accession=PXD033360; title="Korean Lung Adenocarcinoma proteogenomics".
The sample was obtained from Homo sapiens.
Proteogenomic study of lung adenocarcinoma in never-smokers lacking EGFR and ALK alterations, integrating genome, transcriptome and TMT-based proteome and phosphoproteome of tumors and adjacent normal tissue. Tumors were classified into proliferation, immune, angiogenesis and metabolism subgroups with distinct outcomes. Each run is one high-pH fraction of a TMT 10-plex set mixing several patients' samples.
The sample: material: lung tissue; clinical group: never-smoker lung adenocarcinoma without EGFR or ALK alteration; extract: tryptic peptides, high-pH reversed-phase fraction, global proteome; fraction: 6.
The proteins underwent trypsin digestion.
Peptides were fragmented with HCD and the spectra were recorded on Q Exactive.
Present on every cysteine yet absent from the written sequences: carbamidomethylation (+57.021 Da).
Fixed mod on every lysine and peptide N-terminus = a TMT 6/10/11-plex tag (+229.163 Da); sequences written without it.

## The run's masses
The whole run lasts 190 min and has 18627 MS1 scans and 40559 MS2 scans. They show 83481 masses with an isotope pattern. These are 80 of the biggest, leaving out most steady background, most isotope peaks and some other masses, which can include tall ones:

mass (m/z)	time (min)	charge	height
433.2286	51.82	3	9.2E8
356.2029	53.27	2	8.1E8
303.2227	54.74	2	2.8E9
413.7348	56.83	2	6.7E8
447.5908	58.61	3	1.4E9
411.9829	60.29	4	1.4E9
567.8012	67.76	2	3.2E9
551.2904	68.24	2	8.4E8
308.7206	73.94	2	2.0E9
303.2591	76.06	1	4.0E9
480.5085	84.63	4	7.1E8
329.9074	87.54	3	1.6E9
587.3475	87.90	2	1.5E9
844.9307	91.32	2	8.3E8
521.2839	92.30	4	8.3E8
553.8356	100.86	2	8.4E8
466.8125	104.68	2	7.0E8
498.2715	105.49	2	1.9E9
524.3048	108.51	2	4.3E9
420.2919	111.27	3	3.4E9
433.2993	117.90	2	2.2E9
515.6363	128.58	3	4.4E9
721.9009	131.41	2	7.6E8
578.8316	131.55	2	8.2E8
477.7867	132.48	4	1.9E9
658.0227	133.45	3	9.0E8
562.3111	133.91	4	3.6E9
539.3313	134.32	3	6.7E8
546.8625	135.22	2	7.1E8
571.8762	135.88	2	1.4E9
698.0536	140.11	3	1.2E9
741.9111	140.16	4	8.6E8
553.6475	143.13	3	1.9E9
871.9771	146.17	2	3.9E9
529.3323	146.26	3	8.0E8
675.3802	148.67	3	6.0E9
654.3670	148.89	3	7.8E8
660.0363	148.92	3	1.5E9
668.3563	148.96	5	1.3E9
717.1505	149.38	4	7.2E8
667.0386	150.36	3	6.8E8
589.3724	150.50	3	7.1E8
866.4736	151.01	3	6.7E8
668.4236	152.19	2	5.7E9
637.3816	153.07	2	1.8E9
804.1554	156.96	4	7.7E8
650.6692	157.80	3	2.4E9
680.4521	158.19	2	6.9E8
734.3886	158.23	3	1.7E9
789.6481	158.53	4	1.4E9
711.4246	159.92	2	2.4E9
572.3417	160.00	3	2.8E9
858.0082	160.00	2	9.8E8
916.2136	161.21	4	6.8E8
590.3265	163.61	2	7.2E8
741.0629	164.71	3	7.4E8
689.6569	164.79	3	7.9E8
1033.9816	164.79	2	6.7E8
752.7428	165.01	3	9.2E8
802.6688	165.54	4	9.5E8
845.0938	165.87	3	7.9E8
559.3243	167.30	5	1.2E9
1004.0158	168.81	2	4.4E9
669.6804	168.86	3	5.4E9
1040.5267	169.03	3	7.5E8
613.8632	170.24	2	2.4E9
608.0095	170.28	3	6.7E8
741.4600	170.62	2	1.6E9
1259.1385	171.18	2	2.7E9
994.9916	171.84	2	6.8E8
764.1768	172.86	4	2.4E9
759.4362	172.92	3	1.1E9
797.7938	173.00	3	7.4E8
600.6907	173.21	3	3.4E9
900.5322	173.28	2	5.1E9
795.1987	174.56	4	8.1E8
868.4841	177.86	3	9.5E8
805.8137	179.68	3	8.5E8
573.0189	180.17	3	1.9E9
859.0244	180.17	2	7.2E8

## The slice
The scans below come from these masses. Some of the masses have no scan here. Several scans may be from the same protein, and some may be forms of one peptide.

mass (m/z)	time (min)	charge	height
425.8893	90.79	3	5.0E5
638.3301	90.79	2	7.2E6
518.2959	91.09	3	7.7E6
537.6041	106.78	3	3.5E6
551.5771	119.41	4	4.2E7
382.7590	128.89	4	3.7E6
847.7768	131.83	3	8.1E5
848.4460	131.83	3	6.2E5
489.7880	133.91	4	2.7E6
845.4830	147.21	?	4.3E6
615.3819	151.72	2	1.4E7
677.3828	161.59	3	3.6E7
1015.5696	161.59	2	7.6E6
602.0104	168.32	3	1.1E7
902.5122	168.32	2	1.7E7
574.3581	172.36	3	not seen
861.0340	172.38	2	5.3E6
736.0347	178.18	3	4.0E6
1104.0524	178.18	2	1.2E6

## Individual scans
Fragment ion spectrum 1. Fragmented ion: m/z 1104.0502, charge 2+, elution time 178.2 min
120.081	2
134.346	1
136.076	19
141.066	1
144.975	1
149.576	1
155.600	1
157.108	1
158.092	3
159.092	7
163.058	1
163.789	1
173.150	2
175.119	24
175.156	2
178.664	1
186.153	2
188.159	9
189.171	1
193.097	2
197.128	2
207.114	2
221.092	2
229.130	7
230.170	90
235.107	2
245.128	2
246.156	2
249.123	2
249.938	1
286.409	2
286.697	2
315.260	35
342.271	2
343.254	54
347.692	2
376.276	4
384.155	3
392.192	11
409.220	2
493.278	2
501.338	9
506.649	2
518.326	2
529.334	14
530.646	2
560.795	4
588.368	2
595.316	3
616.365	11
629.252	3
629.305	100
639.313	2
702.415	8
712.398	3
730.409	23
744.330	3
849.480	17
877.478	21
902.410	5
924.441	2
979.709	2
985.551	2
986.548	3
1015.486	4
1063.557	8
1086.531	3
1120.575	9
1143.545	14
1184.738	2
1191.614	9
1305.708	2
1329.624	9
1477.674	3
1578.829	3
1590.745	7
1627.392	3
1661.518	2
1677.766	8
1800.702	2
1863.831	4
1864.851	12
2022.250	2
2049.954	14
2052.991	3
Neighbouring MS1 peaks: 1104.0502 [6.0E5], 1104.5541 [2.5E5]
Top candidate: LWSNFWGALSADGYYAR via the M+1 peak (confidence 0.99)
From: Procollagen-lysine,2-oxoglutarate 5-dioxygenase 1 (PLOD1, Q02809)
Peak labels: y1 = 175.12; y2 = 246.16; y3 = 409.22; y5 = 629.31; y6 = 744.33; y9 = 1015.49; y10 = 1086.53; y11 = 1143.55; y12 = 1329.62; y14 = 1590.75; y15 = 1677.77; y16 = 1863.83; b1 = 343.25; b2 = 529.33; b3 = 616.37; b4 = 730.41; b5 = 877.48; b6 = 1063.56; b7 = 1120.58; b8 = 1191.61; y1-H2O = 157.11; y1-NH3 = 158.09; y2-NH3 = 229.13; y3-NH3 = 392.19; b4-H2O = 712.40; a1 = 315.26; a2 = 501.34; a3 = 588.37; a4 = 702.42; a5 = 849.48; internal GY-CO = 193.10; internal YA-CO = 207.11; internal GY = 221.09; internal YA = 235.11; internal GYY = 384.16; Imm-F = 120.08; Imm-Y = 136.08; Imm-W = 159.09; intact tag = 230.17

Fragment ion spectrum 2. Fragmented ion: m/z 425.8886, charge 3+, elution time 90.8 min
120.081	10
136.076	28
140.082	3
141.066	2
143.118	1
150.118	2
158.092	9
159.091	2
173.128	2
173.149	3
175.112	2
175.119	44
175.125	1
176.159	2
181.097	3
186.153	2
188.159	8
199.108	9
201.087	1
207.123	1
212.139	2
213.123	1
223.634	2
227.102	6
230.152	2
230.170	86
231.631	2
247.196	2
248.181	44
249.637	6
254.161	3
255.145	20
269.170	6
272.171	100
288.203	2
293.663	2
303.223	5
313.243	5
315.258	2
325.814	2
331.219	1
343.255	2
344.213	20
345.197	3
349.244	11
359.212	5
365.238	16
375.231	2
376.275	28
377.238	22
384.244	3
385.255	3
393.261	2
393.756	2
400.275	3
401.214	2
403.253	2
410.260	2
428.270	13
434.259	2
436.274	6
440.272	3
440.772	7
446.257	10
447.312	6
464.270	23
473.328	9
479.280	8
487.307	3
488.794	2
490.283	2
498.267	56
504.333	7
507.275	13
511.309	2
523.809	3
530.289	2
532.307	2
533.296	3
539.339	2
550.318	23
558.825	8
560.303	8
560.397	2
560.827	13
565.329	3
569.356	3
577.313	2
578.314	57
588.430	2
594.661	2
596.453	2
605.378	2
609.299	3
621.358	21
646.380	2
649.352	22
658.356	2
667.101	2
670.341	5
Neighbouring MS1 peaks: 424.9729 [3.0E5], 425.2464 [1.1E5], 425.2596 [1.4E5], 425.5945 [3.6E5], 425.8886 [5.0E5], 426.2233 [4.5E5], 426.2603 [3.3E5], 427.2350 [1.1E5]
Top candidate: FSNAEPEPR (confidence 0.99)
From: Septin-8 (SEPTIN8, Q92599)
Peak labels: y1 = 175.12; y2 = 272.17; y3 = 401.21; y4 = 498.27; y4(2+) = 249.64; b1 = 377.24; b2 = 464.27; b3 = 578.31; b4 = 649.35; y1-NH3 = 158.09; y2-H2O = 254.16; y2-NH3 = 255.15; y5-H2O = 609.30; b2-H2O = 446.26; b3-H2O = 560.30; a1 = 349.24; a2 = 436.27; a3 = 550.32; a4 = 621.36; internal EP-CO = 199.11; internal AE = 201.09; internal EP = 227.10; Imm-F = 120.08; intact tag = 230.17

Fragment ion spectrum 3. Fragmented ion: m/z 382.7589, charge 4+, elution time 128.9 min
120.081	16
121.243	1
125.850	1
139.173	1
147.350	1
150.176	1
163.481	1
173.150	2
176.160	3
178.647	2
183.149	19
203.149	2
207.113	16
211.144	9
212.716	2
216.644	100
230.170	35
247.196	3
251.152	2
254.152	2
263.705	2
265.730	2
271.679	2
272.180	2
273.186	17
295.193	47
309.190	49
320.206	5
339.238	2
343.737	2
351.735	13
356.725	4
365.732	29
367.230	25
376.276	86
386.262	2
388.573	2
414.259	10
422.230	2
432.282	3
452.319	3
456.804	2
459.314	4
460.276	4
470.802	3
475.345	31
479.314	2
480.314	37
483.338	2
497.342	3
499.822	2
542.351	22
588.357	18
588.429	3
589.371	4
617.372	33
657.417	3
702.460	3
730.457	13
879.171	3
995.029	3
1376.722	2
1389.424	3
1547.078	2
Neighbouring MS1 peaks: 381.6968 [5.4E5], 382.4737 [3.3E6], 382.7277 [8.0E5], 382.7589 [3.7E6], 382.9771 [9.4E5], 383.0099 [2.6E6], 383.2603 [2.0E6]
Top candidate: HIHIPLLVK (confidence 0.99)
From: Retinol dehydrogenase 14 (RDH14, Q9HBH5)
Peak labels: y1 = 376.28; y2 = 475.35; y3 = 588.43; b1 = 367.23; b2 = 480.31; b3 = 617.37; b3(2+) = 309.19; b4 = 730.46; b4(2+) = 365.73; b5(2+) = 414.26; b6(2+) = 470.80; b4-H2O(2+) = 356.73; a1 = 339.24; a2 = 452.32; a4 = 702.46; internal IP-CO = 183.15; internal IP = 211.14; internal IH = 251.15; intact tag = 230.17

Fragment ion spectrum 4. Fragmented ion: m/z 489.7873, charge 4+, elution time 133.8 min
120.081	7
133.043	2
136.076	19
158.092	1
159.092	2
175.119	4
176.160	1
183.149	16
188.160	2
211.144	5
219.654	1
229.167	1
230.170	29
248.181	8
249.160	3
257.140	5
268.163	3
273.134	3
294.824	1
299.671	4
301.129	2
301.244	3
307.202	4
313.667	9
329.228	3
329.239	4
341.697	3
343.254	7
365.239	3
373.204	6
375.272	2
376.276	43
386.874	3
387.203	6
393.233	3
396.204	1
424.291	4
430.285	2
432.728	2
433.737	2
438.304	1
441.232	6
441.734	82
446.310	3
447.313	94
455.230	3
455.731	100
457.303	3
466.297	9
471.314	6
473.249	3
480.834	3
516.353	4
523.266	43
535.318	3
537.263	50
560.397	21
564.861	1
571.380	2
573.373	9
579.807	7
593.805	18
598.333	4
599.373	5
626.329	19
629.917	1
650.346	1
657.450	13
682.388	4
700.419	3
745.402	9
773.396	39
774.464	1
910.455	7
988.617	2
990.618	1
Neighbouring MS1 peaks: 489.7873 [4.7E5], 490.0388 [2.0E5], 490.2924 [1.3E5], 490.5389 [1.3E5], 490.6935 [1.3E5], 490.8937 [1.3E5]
Top candidate: VHCFHYLIPLAK (confidence 0.99)
From: Exocyst complex component 4 (EXOC4, Q96A65)
Peak labels: y1 = 376.28; y2 = 447.31; y3 = 560.40; y4 = 657.45; y4(2+) = 329.23; b1 = 329.24; b2 = 466.30; b3 = 626.33; b3(2+) = 313.67; b4 = 773.40; b4(2+) = 387.20; b5 = 910.46; b5(2+) = 455.73; b6(2+) = 537.26; b7(2+) = 593.81; b7(3+) = 396.20; b8(2+) = 650.35; y2-NH3 = 430.29; a1 = 301.24; a2 = 438.30; a3 = 598.33; a4 = 745.40; internal IP-CO = 183.15; internal IP = 211.14; internal HY-CO = 273.13; internal HY = 301.13; Imm-F = 120.08; Imm-C(cam) = 133.04; Imm-Y = 136.08; intact tag = 230.17

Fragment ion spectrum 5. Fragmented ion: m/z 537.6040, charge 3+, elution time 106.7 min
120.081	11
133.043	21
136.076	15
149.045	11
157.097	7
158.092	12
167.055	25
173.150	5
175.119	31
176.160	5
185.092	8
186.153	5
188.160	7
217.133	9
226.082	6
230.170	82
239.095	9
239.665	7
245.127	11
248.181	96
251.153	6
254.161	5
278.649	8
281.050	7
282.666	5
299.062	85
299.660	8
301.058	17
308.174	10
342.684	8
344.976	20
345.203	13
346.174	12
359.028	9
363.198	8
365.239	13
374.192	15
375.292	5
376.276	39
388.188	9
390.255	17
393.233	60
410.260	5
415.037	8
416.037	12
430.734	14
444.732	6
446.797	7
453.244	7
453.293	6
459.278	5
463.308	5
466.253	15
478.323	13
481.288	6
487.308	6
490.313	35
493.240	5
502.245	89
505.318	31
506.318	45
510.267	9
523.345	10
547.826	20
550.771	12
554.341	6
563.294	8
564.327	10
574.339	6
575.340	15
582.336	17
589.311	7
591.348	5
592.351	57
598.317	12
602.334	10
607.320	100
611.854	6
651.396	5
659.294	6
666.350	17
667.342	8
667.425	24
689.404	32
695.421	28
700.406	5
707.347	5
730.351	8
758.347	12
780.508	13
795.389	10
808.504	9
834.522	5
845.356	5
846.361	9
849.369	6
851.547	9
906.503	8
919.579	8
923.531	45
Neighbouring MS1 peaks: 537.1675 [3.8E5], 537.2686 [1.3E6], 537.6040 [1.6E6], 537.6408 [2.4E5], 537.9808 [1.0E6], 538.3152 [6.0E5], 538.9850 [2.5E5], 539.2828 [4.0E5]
Top candidate: DRNCLDPFTSR via the M+1 peak (confidence 0.99)
From: Chaperone Ric-8A (RIC8A, Q9NPQ8)
Peak labels: y1 = 175.12; y3 = 363.20; y4 = 510.27; y5 = 607.32; b2(2+) = 251.15; b3(2+) = 308.17; b4(2+) = 388.19; b5(2+) = 444.73; b6(2+) = 502.25; b7(2+) = 550.77; y1-NH3 = 158.09; y2-NH3 = 245.13; y3-NH3 = 346.17; y4-NH3 = 493.24; y5-H2O = 589.31; b3-NH3 = 598.32; b3-NH3(2+) = 299.66; b4-NH3 = 758.35; Imm-F = 120.08; Imm-C(cam) = 133.04; intact tag = 230.17

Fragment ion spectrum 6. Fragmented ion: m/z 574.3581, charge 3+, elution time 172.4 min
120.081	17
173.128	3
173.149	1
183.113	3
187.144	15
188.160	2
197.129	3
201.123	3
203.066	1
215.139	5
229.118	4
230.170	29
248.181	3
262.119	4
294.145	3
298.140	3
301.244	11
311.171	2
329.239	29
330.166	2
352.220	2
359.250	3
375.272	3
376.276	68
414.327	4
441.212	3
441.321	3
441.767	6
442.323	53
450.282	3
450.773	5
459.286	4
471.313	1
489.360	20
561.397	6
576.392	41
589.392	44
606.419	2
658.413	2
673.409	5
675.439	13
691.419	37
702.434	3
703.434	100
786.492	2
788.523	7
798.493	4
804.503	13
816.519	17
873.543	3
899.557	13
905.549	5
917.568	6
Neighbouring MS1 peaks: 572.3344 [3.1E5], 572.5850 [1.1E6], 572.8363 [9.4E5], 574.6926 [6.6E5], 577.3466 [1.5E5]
Top candidate: VLFNITLDSIK (confidence 0.99)
From: Chaperone Ric-8A (RIC8A, Q9NPQ8)
Peak labels: y1 = 376.28; y2 = 489.36; y3 = 576.39; y4 = 691.42; y5 = 804.50; y6 = 905.55; b1 = 329.24; b2 = 442.32; b3 = 589.39; b4 = 703.43; b5 = 816.52; b6 = 917.57; y1-NH3 = 359.25; y4-H2O = 673.41; y5-H2O = 786.49; b6-H2O = 899.56; a1 = 301.24; a2 = 414.33; a3 = 561.40; a4 = 675.44; a5 = 788.52; internal SI-CO = 173.13; internal SI-H2O = 183.11; internal IT-CO = 187.14; internal IT-H2O = 197.13; internal SI = 201.12; internal DS = 203.07; internal IT = 215.14; internal LD = 229.12; internal FN = 262.12; internal TLD = 330.17; Imm-F = 120.08; intact tag = 230.17

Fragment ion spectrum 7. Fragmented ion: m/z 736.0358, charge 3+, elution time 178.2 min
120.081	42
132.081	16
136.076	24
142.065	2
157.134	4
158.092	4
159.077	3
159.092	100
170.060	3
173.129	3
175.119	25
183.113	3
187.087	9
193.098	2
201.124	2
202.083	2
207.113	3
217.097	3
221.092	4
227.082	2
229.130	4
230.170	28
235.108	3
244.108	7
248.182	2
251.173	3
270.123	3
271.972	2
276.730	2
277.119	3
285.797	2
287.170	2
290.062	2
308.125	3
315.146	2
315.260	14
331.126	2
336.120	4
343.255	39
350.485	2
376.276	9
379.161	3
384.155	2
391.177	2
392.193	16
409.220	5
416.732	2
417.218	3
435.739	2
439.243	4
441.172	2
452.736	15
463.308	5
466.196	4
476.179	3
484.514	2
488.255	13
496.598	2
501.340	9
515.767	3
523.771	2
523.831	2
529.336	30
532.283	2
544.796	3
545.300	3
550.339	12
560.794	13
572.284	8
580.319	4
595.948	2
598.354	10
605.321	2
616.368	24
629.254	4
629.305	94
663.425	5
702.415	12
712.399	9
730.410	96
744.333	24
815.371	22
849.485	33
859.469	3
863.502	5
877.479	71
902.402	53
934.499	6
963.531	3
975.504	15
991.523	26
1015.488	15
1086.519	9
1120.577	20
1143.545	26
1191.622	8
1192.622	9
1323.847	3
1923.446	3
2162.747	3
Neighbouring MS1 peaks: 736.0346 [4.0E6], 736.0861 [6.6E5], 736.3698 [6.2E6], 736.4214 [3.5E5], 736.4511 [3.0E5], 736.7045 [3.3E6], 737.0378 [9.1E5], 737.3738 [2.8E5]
Top candidate: LWSNFWGALSADGYYAR (confidence 0.99)
From: Procollagen-lysine,2-oxoglutarate 5-dioxygenase 1 (PLOD1, Q02809)
Peak labels: y1 = 175.12; y3 = 409.22; y4 = 572.28; y5 = 629.31; y6 = 744.33; y7 = 815.37; y8 = 902.40; y9 = 1015.49; y10 = 1086.52; y11 = 1143.55; b1 = 343.26; b2 = 529.34; b3 = 616.37; b4 = 730.41; b5 = 877.48; b7 = 1120.58; b8 = 1191.62; y1-NH3 = 158.09; y2-NH3 = 229.13; y3-NH3 = 392.19; b3-H2O = 598.35; b4-H2O = 712.40; b5-H2O = 859.47; a1 = 315.26; a2 = 501.34; a4 = 702.42; a5 = 849.49; internal SA = 159.08; internal LS-CO = 173.13; internal LS-H2O = 183.11; internal GY-CO = 193.10; internal LS = 201.12; internal SN = 202.08; internal YA-CO = 207.11; internal GY = 221.09; internal YA = 235.11; internal WG = 244.11; internal WGA = 315.15; internal SADG = 331.13; internal DGY = 336.12; internal GYY = 384.16; internal FWG = 391.18; Imm-F = 120.08; Imm-Y = 136.08; Imm-W = 159.09; intact tag = 230.17; b8+i = 1192.62
Likely co-fragmented peptide: EVM[Oxidation]LDAALALAAEISSK (3+), giving y1 = 376.28; y2 = 463.31; y3 = 550.34; b3 = 605.32; y4 = 663.43; y6 = 863.50; b7 = 975.50

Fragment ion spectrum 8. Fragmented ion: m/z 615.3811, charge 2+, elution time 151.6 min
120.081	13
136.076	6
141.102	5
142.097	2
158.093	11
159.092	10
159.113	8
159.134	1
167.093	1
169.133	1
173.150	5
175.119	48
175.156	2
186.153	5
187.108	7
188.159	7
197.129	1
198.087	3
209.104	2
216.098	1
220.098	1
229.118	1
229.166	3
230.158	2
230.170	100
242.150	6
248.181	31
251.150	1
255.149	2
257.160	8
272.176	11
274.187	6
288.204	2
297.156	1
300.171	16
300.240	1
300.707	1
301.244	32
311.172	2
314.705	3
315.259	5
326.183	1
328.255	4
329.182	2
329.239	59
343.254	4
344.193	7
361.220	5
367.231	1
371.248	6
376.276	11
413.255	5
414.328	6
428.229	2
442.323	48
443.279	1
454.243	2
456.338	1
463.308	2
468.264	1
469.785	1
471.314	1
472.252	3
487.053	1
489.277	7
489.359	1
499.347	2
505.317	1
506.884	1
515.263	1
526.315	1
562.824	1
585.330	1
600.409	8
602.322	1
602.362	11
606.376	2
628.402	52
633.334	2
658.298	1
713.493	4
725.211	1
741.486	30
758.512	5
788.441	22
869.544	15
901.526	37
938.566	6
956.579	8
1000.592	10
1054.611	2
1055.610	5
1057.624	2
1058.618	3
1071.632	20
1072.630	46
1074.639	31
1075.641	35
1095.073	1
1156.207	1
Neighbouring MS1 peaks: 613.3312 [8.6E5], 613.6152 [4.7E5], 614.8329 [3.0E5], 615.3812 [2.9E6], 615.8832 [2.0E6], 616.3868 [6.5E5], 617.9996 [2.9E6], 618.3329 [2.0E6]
Top candidate: VIWLQSVR (confidence 0.99)
From: Chaperone Ric-8A (RIC8A, Q9NPQ8)
Peak labels: y1 = 175.12; y2 = 274.19; y3 = 361.22; y4 = 489.28; y5 = 602.36; y6 = 788.44; y7 = 901.53; b1 = 329.24; b2 = 442.32; b3 = 628.40; b4 = 741.49; b5 = 869.54; b6 = 956.58; y1-NH3 = 158.09; y2-NH3 = 257.16; y3-NH3 = 344.19; y4-NH3 = 472.25; y5-NH3 = 585.33; b6-H2O = 938.57; a1 = 301.24; a2 = 414.33; a3 = 600.41; a4 = 713.49; parent-H2O(2+) = 606.38; internal SV-CO = 159.11; internal SV = 187.11; internal QS-H2O = 198.09; internal QS = 216.10; internal LQ = 242.15; internal IW-CO = 272.18; internal IW = 300.17; internal LQS-H2O = 311.17; internal LQS = 329.18; internal IWL = 413.26; internal WLQ = 428.23; internal WLQS = 515.26; Imm-W = 159.09; intact tag = 230.17

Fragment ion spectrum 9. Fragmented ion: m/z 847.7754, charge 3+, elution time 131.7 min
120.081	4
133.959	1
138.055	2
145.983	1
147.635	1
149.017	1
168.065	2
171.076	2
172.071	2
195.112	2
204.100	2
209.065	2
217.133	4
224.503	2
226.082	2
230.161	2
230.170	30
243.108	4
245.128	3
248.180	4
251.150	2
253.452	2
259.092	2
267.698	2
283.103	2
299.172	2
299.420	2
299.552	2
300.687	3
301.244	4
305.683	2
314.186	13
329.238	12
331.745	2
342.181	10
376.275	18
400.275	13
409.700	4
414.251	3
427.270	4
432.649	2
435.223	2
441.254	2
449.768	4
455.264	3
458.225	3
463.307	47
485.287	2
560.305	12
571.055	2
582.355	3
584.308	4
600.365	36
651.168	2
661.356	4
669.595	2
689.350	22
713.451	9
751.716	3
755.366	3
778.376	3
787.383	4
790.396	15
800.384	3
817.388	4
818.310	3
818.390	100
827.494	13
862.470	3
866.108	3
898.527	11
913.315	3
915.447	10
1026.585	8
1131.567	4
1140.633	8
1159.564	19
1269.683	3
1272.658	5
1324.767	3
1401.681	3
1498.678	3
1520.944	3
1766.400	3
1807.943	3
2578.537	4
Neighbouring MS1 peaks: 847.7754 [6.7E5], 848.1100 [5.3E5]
Top candidate: VACEEPPFIENGAANLHSK (confidence 0.99)
From: Coagulation factor XIII B chain (F13B, P05160)
Peak labels: y1 = 376.28; y2 = 463.31; y3 = 600.37; y3(2+) = 300.69; y4 = 713.45; y5 = 827.49; y5(2+) = 414.25; y6 = 898.53; y6(2+) = 449.77; y7(2+) = 485.29; y8 = 1026.59; y9 = 1140.63; y10 = 1269.68; y14(2+) = 862.47; b1 = 329.24; b2 = 400.28; b3 = 560.31; b4 = 689.35; b5 = 818.39; b6 = 915.45; b8 = 1159.56; b9 = 1272.66; b10 = 1401.68; y3-H2O = 582.36; y6-NH3(2+) = 441.25; b5-H2O = 800.38; a1 = 301.24; a4 = 661.36; a5 = 790.40; a8 = 1131.57; internal NG = 172.07; internal PP = 195.11; internal PF-CO = 217.13; internal NGA = 243.11; internal PF = 245.13; internal LH = 251.15; internal EE = 259.09; internal ANL = 299.17; internal PPF = 342.18; internal PPFI = 455.26; internal PPFIE = 584.31; Imm-F = 120.08; intact tag = 230.17

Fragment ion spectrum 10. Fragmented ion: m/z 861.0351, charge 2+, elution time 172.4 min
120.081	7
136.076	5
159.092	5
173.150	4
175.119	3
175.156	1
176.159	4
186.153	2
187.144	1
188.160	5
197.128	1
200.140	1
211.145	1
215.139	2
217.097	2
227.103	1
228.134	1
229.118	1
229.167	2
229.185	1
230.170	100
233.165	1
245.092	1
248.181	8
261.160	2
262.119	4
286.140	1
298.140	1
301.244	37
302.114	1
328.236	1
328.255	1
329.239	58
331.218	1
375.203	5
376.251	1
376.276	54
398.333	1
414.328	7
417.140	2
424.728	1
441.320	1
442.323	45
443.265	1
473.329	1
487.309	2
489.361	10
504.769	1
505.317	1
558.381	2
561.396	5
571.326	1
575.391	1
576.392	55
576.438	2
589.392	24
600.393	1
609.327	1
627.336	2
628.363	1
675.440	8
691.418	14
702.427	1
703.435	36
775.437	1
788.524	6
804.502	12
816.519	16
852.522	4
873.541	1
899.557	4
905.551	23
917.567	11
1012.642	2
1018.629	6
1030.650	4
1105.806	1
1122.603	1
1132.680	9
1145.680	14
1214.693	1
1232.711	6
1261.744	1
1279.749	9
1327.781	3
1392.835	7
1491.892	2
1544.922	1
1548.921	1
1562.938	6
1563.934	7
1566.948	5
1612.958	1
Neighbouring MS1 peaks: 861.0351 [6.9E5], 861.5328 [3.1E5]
Same neutral mass as scan 6, at another charge and at about the same time. Shared peaks include that scan's b5, b6, y1, y2, y3, y4, y5 and y6.
Top candidate: VLFNITLDSIK (confidence 0.99)
From: Chaperone Ric-8A (RIC8A, Q9NPQ8)
Peak labels: y1 = 376.28; y2 = 489.36; y3 = 576.39; y4 = 691.42; y5 = 804.50; y6 = 905.55; y7 = 1018.63; y8 = 1132.68; y9 = 1279.75; y10 = 1392.84; b1 = 329.24; b2 = 442.32; b3 = 589.39; b4 = 703.44; b5 = 816.52; b6 = 917.57; b7 = 1030.65; b8 = 1145.68; b9 = 1232.71; y3-H2O = 558.38; y9-H2O = 1261.74; b6-H2O = 899.56; b7-H2O = 1012.64; b9-H2O = 1214.69; b10-H2O = 1327.78; a1 = 301.24; a2 = 414.33; a3 = 561.40; a4 = 675.44; a5 = 788.52; parent-NH3(2+) = 852.52; internal IT-CO = 187.14; internal IT-H2O = 197.13; internal NI-CO = 200.14; internal IT = 215.14; internal NI = 228.13; internal LD = 229.12; internal LF-CO = 233.17; internal LF = 261.16; internal FN = 262.12; internal LFN = 375.20; Imm-F = 120.08; intact tag = 230.17

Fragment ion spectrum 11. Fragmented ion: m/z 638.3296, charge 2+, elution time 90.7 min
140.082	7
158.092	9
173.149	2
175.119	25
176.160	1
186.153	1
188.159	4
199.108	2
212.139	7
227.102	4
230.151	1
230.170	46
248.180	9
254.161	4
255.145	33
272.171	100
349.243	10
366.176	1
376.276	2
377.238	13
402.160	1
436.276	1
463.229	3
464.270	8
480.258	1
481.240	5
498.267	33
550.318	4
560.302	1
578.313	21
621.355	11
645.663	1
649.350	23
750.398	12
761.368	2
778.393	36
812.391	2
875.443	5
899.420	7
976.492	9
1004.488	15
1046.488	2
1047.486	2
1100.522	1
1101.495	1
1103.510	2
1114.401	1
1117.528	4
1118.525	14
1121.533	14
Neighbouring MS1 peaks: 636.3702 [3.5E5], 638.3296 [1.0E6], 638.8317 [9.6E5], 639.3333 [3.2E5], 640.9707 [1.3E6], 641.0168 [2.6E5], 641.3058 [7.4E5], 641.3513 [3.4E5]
The same neutral mass as scan 2, in a different charge state and at about the same time. Recurring here: scan 2's b1, b2, b3, b4, y1, y2 and y4.
Top candidate: FSNAEPEPR (confidence 0.99)
From: Septin-8 (SEPTIN8, Q92599)
Peak labels: y1 = 175.12; y2 = 272.17; y4 = 498.27; y7 = 812.39; y8 = 899.42; b1 = 377.24; b2 = 464.27; b3 = 578.31; b4 = 649.35; b5 = 778.39; b6 = 875.44; b7 = 1004.49; y1-NH3 = 158.09; y2-H2O = 254.16; y2-NH3 = 255.15; y4-H2O = 480.26; y4-NH3 = 481.24; b3-H2O = 560.30; b5-NH3 = 761.37; a1 = 349.24; a2 = 436.28; a3 = 550.32; a4 = 621.36; a5 = 750.40; a7 = 976.49; internal EP-CO = 199.11; internal EP = 227.10; internal SNAE = 402.16; intact tag = 230.17

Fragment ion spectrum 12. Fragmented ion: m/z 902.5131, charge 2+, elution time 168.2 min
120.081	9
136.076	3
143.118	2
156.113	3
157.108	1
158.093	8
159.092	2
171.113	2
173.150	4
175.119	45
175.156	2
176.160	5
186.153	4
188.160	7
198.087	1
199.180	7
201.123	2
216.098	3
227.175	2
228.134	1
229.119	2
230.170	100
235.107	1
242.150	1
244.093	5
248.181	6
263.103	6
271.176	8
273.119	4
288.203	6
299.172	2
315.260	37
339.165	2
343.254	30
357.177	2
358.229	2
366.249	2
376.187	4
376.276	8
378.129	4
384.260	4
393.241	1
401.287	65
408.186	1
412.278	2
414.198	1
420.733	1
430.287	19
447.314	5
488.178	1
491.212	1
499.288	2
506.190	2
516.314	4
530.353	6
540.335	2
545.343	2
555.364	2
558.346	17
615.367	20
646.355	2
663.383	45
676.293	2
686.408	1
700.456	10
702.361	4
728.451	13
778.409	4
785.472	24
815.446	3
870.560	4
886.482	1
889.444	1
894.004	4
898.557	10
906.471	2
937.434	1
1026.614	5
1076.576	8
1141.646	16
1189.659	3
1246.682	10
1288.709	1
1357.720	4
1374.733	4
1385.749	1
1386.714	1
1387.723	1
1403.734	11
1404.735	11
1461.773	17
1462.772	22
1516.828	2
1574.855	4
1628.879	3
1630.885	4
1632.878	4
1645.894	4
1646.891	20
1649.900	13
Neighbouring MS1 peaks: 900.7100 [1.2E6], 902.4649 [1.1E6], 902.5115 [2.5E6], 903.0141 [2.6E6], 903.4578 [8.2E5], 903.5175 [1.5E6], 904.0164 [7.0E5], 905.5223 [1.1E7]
Top candidate: ISQGLGLQDFDLIR (confidence 0.99)
From: Protein kinase C zeta type (PRKCZ, Q05513)
Peak labels: y1 = 175.12; y2 = 288.20; y3 = 401.29; y4 = 516.31; y5 = 663.38; y6 = 778.41; y7 = 906.47; y9 = 1076.58; y10 = 1189.66; y11 = 1246.68; y12 = 1374.73; y13 = 1461.77; b1 = 343.25; b2 = 430.29; b3 = 558.35; b4 = 615.37; b5 = 728.45; b6 = 785.47; b7 = 898.56; b8 = 1026.61; b9 = 1141.65; b10 = 1288.71; b11 = 1403.73; b12 = 1516.83; y1-H2O = 157.11; y1-NH3 = 158.09; y2-NH3 = 271.18; y3-NH3 = 384.26; y4-NH3 = 499.29; y5-NH3 = 646.36; y7-NH3 = 889.44; y12-NH3 = 1357.72; b2-H2O = 412.28; b3-H2O = 540.34; b11-NH3 = 1386.71; a1 = 315.26; a3 = 530.35; a5 = 700.46; a7 = 870.56; parent-NH3(2+) = 894.00; internal GL-CO = 143.12; internal GL = 171.11; internal SQ-H2O = 198.09; internal LI-CO = 199.18; internal DL-CO = 201.12; internal SQ = 216.10; internal LI = 227.18; internal GLG = 228.13; internal DL = 229.12; internal DF-CO = 235.11; internal LQ = 242.15; internal QD = 244.09; internal DF = 263.10; internal SQG = 273.12; internal QGL = 299.17; internal LQD = 357.18; internal FDL = 376.19; internal DFD = 378.13; internal GLQD = 414.20; internal DFDL = 491.21; internal QDFD = 506.19; Imm-F = 120.08; intact tag = 230.17; b11-NH3+i = 1387.72; b11+i = 1404.74; y13+i = 1462.77

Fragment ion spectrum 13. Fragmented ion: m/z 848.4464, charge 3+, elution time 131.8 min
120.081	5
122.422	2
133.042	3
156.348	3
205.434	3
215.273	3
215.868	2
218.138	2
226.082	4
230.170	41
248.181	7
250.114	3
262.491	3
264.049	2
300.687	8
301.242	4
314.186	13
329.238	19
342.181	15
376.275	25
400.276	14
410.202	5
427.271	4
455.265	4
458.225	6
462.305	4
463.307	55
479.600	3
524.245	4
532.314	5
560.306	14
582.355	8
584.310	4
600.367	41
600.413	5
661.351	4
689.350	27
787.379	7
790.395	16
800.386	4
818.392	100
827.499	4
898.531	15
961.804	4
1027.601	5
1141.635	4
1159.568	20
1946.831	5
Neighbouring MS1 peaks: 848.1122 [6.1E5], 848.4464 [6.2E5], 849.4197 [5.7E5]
Top candidate: VACEEPPFIENGAANLHSK via the M+2 peak (confidence 0.70) or VACEEPPFIEN[Deamidated]GAANLHSK via the M+1 peak (confidence 0.30)
Either deamidation, or the instrument picked a heavier isotope.
From: Coagulation factor XIII B chain (F13B, P05160)
Peak labels, assuming the first: y1 = 376.28; y2 = 463.31; y3 = 600.37; y3(2+) = 300.69; y5 = 827.50; y6 = 898.53; b1 = 329.24; b2 = 400.28; b3 = 560.31; b4 = 689.35; b5 = 818.39; b8 = 1159.57; y3-H2O = 582.36; b5-H2O = 800.39; a1 = 301.24; a3 = 532.31; a4 = 661.35; a5 = 790.40; internal PPF = 342.18; internal PPFI = 455.27; internal PPFIE = 584.31; Imm-F = 120.08; Imm-C(cam) = 133.04; intact tag = 230.17

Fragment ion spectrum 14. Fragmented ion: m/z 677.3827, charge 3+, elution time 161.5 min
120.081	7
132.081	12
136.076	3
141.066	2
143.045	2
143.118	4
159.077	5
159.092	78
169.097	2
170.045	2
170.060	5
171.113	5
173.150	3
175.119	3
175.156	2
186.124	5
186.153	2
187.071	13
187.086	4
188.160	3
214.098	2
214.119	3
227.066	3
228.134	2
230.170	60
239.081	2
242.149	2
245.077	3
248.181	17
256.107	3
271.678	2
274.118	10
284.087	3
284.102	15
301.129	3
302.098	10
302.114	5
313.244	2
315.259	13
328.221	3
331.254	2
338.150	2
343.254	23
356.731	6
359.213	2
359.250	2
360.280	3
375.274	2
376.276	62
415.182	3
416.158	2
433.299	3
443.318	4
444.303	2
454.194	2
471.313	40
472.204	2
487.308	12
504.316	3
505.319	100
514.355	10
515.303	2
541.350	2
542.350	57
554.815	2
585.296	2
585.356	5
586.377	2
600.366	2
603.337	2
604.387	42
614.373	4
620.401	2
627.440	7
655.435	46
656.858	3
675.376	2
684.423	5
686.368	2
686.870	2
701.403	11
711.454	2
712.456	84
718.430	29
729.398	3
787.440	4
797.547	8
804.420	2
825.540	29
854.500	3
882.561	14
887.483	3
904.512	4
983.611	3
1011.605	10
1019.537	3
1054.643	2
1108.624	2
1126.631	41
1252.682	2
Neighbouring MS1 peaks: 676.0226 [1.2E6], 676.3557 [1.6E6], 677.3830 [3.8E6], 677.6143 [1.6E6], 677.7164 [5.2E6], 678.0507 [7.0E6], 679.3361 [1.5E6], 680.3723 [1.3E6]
Top candidate: IQALGLGEDWNVEK (confidence 0.99)
From: Procollagen-lysine,2-oxoglutarate 5-dioxygenase 1 (PLOD1, Q02809)
Peak labels: y1 = 376.28; y2 = 505.32; y3 = 604.39; y4 = 718.43; y5 = 904.51; y6 = 1019.54; b1 = 343.25; b2 = 471.31; b3 = 542.35; b4 = 655.44; b5 = 712.46; b6 = 825.54; b7 = 882.56; b8 = 1011.61; b9 = 1126.63; y1-NH3 = 359.25; y2-H2O = 487.31; y3-H2O = 586.38; y4-NH3 = 701.40; y5-NH3 = 887.48; b9-H2O = 1108.62; a1 = 315.26; a2 = 443.32; a3 = 514.36; a4 = 627.44; a6 = 797.55; a8 = 983.61; internal LG-CO = 143.12; internal GE-CO = 159.08; internal LG = 171.11; internal NV-CO = 186.12; internal GE = 187.07; internal NV = 214.12; internal ED-H2O = 227.07; internal GLG = 228.13; internal ALG = 242.15; internal ED = 245.08; internal DW-CO = 274.12; internal GED-H2O = 284.09; internal WN = 301.13; internal GED = 302.10; internal DW = 302.11; internal LGED = 415.18; internal DWN = 416.16; Imm-W = 159.09; intact tag = 230.17

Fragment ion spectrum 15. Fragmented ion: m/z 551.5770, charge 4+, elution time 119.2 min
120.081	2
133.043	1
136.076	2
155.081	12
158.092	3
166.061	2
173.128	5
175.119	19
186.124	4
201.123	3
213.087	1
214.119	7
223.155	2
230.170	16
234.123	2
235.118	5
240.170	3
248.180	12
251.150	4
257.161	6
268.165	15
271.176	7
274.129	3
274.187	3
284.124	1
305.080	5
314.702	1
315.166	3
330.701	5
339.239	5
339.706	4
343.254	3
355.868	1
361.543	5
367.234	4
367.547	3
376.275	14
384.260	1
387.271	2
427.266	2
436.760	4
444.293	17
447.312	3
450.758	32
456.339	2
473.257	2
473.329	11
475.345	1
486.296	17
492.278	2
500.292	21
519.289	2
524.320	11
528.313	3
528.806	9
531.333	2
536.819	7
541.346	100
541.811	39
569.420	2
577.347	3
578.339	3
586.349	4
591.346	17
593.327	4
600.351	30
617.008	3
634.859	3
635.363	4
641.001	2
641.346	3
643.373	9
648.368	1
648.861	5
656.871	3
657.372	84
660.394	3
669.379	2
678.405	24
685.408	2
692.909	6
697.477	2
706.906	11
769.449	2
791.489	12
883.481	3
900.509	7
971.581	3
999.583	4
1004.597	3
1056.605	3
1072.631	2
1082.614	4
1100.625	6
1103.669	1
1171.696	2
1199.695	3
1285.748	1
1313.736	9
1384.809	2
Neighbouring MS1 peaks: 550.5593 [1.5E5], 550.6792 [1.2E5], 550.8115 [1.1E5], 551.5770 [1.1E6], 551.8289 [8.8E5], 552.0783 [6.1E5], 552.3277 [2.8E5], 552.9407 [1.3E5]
Top candidate: RLEGTNVTVNVLHPGIVR (confidence 0.99)
From: Retinol dehydrogenase 14 (RDH14, Q9HBH5)
Peak labels: y1 = 175.12; y2 = 274.19; y3 = 387.27; y4 = 444.29; y5 = 541.35; y5(2+) = 271.18; y6 = 678.41; y6(2+) = 339.71; y7 = 791.49; y9 = 1004.60; y10 = 1103.67; b3(2+) = 314.70; b6 = 900.51; b6(2+) = 450.76; b7 = 999.58; b7(2+) = 500.29; b8 = 1100.63; b9 = 1199.70; b9(2+) = 600.35; b10 = 1313.74; b10(2+) = 657.37; b11(2+) = 706.91; y1-NH3 = 158.09; y2-NH3 = 257.16; y4-NH3 = 427.27; y5-NH3 = 524.32; b6-NH3 = 883.48; b8-H2O = 1082.61; b8-H2O(2+) = 541.81; b9-H2O(2+) = 591.35; b10-H2O(2+) = 648.37; b10-NH3(2+) = 648.86; a7 = 971.58; a8 = 1072.63; a9 = 1171.70; a10 = 1285.75; internal PG = 155.08; internal VT-CO = 173.13; internal NV-CO = 186.12; internal VT = 201.12; internal NV = 214.12; internal LH-CO = 223.16; internal HP = 235.12; internal LH = 251.15; internal PGI = 268.17; internal TNV = 315.17; internal PGIV = 367.23; intact tag = 230.17

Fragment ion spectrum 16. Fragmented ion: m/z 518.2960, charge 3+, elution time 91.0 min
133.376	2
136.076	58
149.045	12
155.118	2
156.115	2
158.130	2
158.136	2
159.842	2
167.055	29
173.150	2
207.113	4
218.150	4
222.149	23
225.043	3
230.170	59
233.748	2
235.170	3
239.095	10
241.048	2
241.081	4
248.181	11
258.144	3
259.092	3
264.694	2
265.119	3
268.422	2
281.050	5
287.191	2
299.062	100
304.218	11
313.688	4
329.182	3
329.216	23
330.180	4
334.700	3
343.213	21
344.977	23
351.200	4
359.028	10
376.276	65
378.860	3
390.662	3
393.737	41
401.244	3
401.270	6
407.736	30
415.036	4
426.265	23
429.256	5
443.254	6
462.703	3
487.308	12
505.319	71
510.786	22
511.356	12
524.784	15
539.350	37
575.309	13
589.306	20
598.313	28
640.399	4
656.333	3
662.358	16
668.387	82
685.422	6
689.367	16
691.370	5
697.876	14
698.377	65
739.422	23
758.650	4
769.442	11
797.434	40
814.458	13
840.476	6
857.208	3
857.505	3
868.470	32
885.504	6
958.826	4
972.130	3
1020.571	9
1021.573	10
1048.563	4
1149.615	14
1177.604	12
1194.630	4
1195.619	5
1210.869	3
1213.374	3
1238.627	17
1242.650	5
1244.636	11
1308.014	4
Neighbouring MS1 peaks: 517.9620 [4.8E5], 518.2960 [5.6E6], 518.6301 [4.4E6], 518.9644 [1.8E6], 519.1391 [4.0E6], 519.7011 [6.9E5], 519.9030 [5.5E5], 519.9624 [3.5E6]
Top candidate: GRLEEAYEK (confidence 0.99)
From: Exocyst complex component 4 (EXOC4, Q96A65)
Peak labels: y1 = 376.28; y2 = 505.32; y3 = 668.39; y3(2+) = 334.70; y4 = 739.42; y5 = 868.47; b1 = 287.19; b2(2+) = 222.15; b4 = 685.42; b4(2+) = 343.21; b5 = 814.46; b5(2+) = 407.74; b6 = 885.50; b6(2+) = 443.25; b7 = 1048.56; b7(2+) = 524.78; b8 = 1177.60; b8(2+) = 589.31; y2-H2O = 487.31; b2-NH3 = 426.27; b3-NH3 = 539.35; b5-NH3 = 797.43; a6 = 857.51; a7 = 1020.57; a8 = 1149.62; internal EE-H2O = 241.08; internal EE = 259.09; Imm-Y = 136.08; intact tag = 230.17; a7+i = 1021.57

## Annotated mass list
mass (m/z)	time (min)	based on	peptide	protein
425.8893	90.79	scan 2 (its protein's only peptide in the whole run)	FSNAEPEPR	SEPTIN8 (rests on one peptide)
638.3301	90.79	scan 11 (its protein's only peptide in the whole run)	FSNAEPEPR	SEPTIN8 (rests on one peptide)
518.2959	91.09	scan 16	GRLEEAYEK	EXOC4
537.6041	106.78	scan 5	DRNCLDPFTSR via the M+1 peak	RIC8A
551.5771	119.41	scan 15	RLEGTNVTVNVLHPGIVR	RDH14
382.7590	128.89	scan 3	HIHIPLLVK	RDH14
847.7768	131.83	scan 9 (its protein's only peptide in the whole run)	VACEEPPFIENGAANLHSK	F13B (rests on one peptide)
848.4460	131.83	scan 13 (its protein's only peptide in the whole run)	VACEEPPFIENGAANLHSK via the M+2 peak (uncertain)	F13B (rests on one peptide)
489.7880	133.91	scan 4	VHCFHYLIPLAK	EXOC4
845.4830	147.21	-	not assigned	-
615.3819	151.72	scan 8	VIWLQSVR	RIC8A
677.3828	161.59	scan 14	IQALGLGEDWNVEK	PLOD1
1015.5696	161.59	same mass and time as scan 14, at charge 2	IQALGLGEDWNVEK	PLOD1
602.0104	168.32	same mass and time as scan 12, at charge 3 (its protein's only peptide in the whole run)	ISQGLGLQDFDLIR	PRKCZ (rests on one peptide)
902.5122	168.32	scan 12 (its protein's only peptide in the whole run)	ISQGLGLQDFDLIR	PRKCZ (rests on one peptide)
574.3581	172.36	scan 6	VLFNITLDSIK	RIC8A
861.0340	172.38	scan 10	VLFNITLDSIK	RIC8A
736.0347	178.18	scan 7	LWSNFWGALSADGYYAR	PLOD1
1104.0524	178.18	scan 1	LWSNFWGALSADGYYAR via the M+1 peak	PLOD1

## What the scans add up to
- Scans 1, 7 and 14: 2 peptides of Procollagen-lysine,2-oxoglutarate 5-dioxygenase 1 (PLOD1, Q02809). These scans cover residues 55-68 and 414-430 of its 727 residues.
- Scans 3 and 15: 2 peptides of Retinol dehydrogenase 14 (RDH14, Q9HBH5). These scans cover residues 234-251 and 257-265 of its 336 residues.
- Scans 4 and 16: 2 peptides of Exocyst complex component 4 (EXOC4, Q96A65). These scans cover residues 45-53 and 784-795 of its 974 residues.
- Scans 5, 6, 8 and 10: 3 peptides of Chaperone Ric-8A (RIC8A, Q9NPQ8). These scans cover residues 64-71, 76-86 and 227-237 of its 531 residues.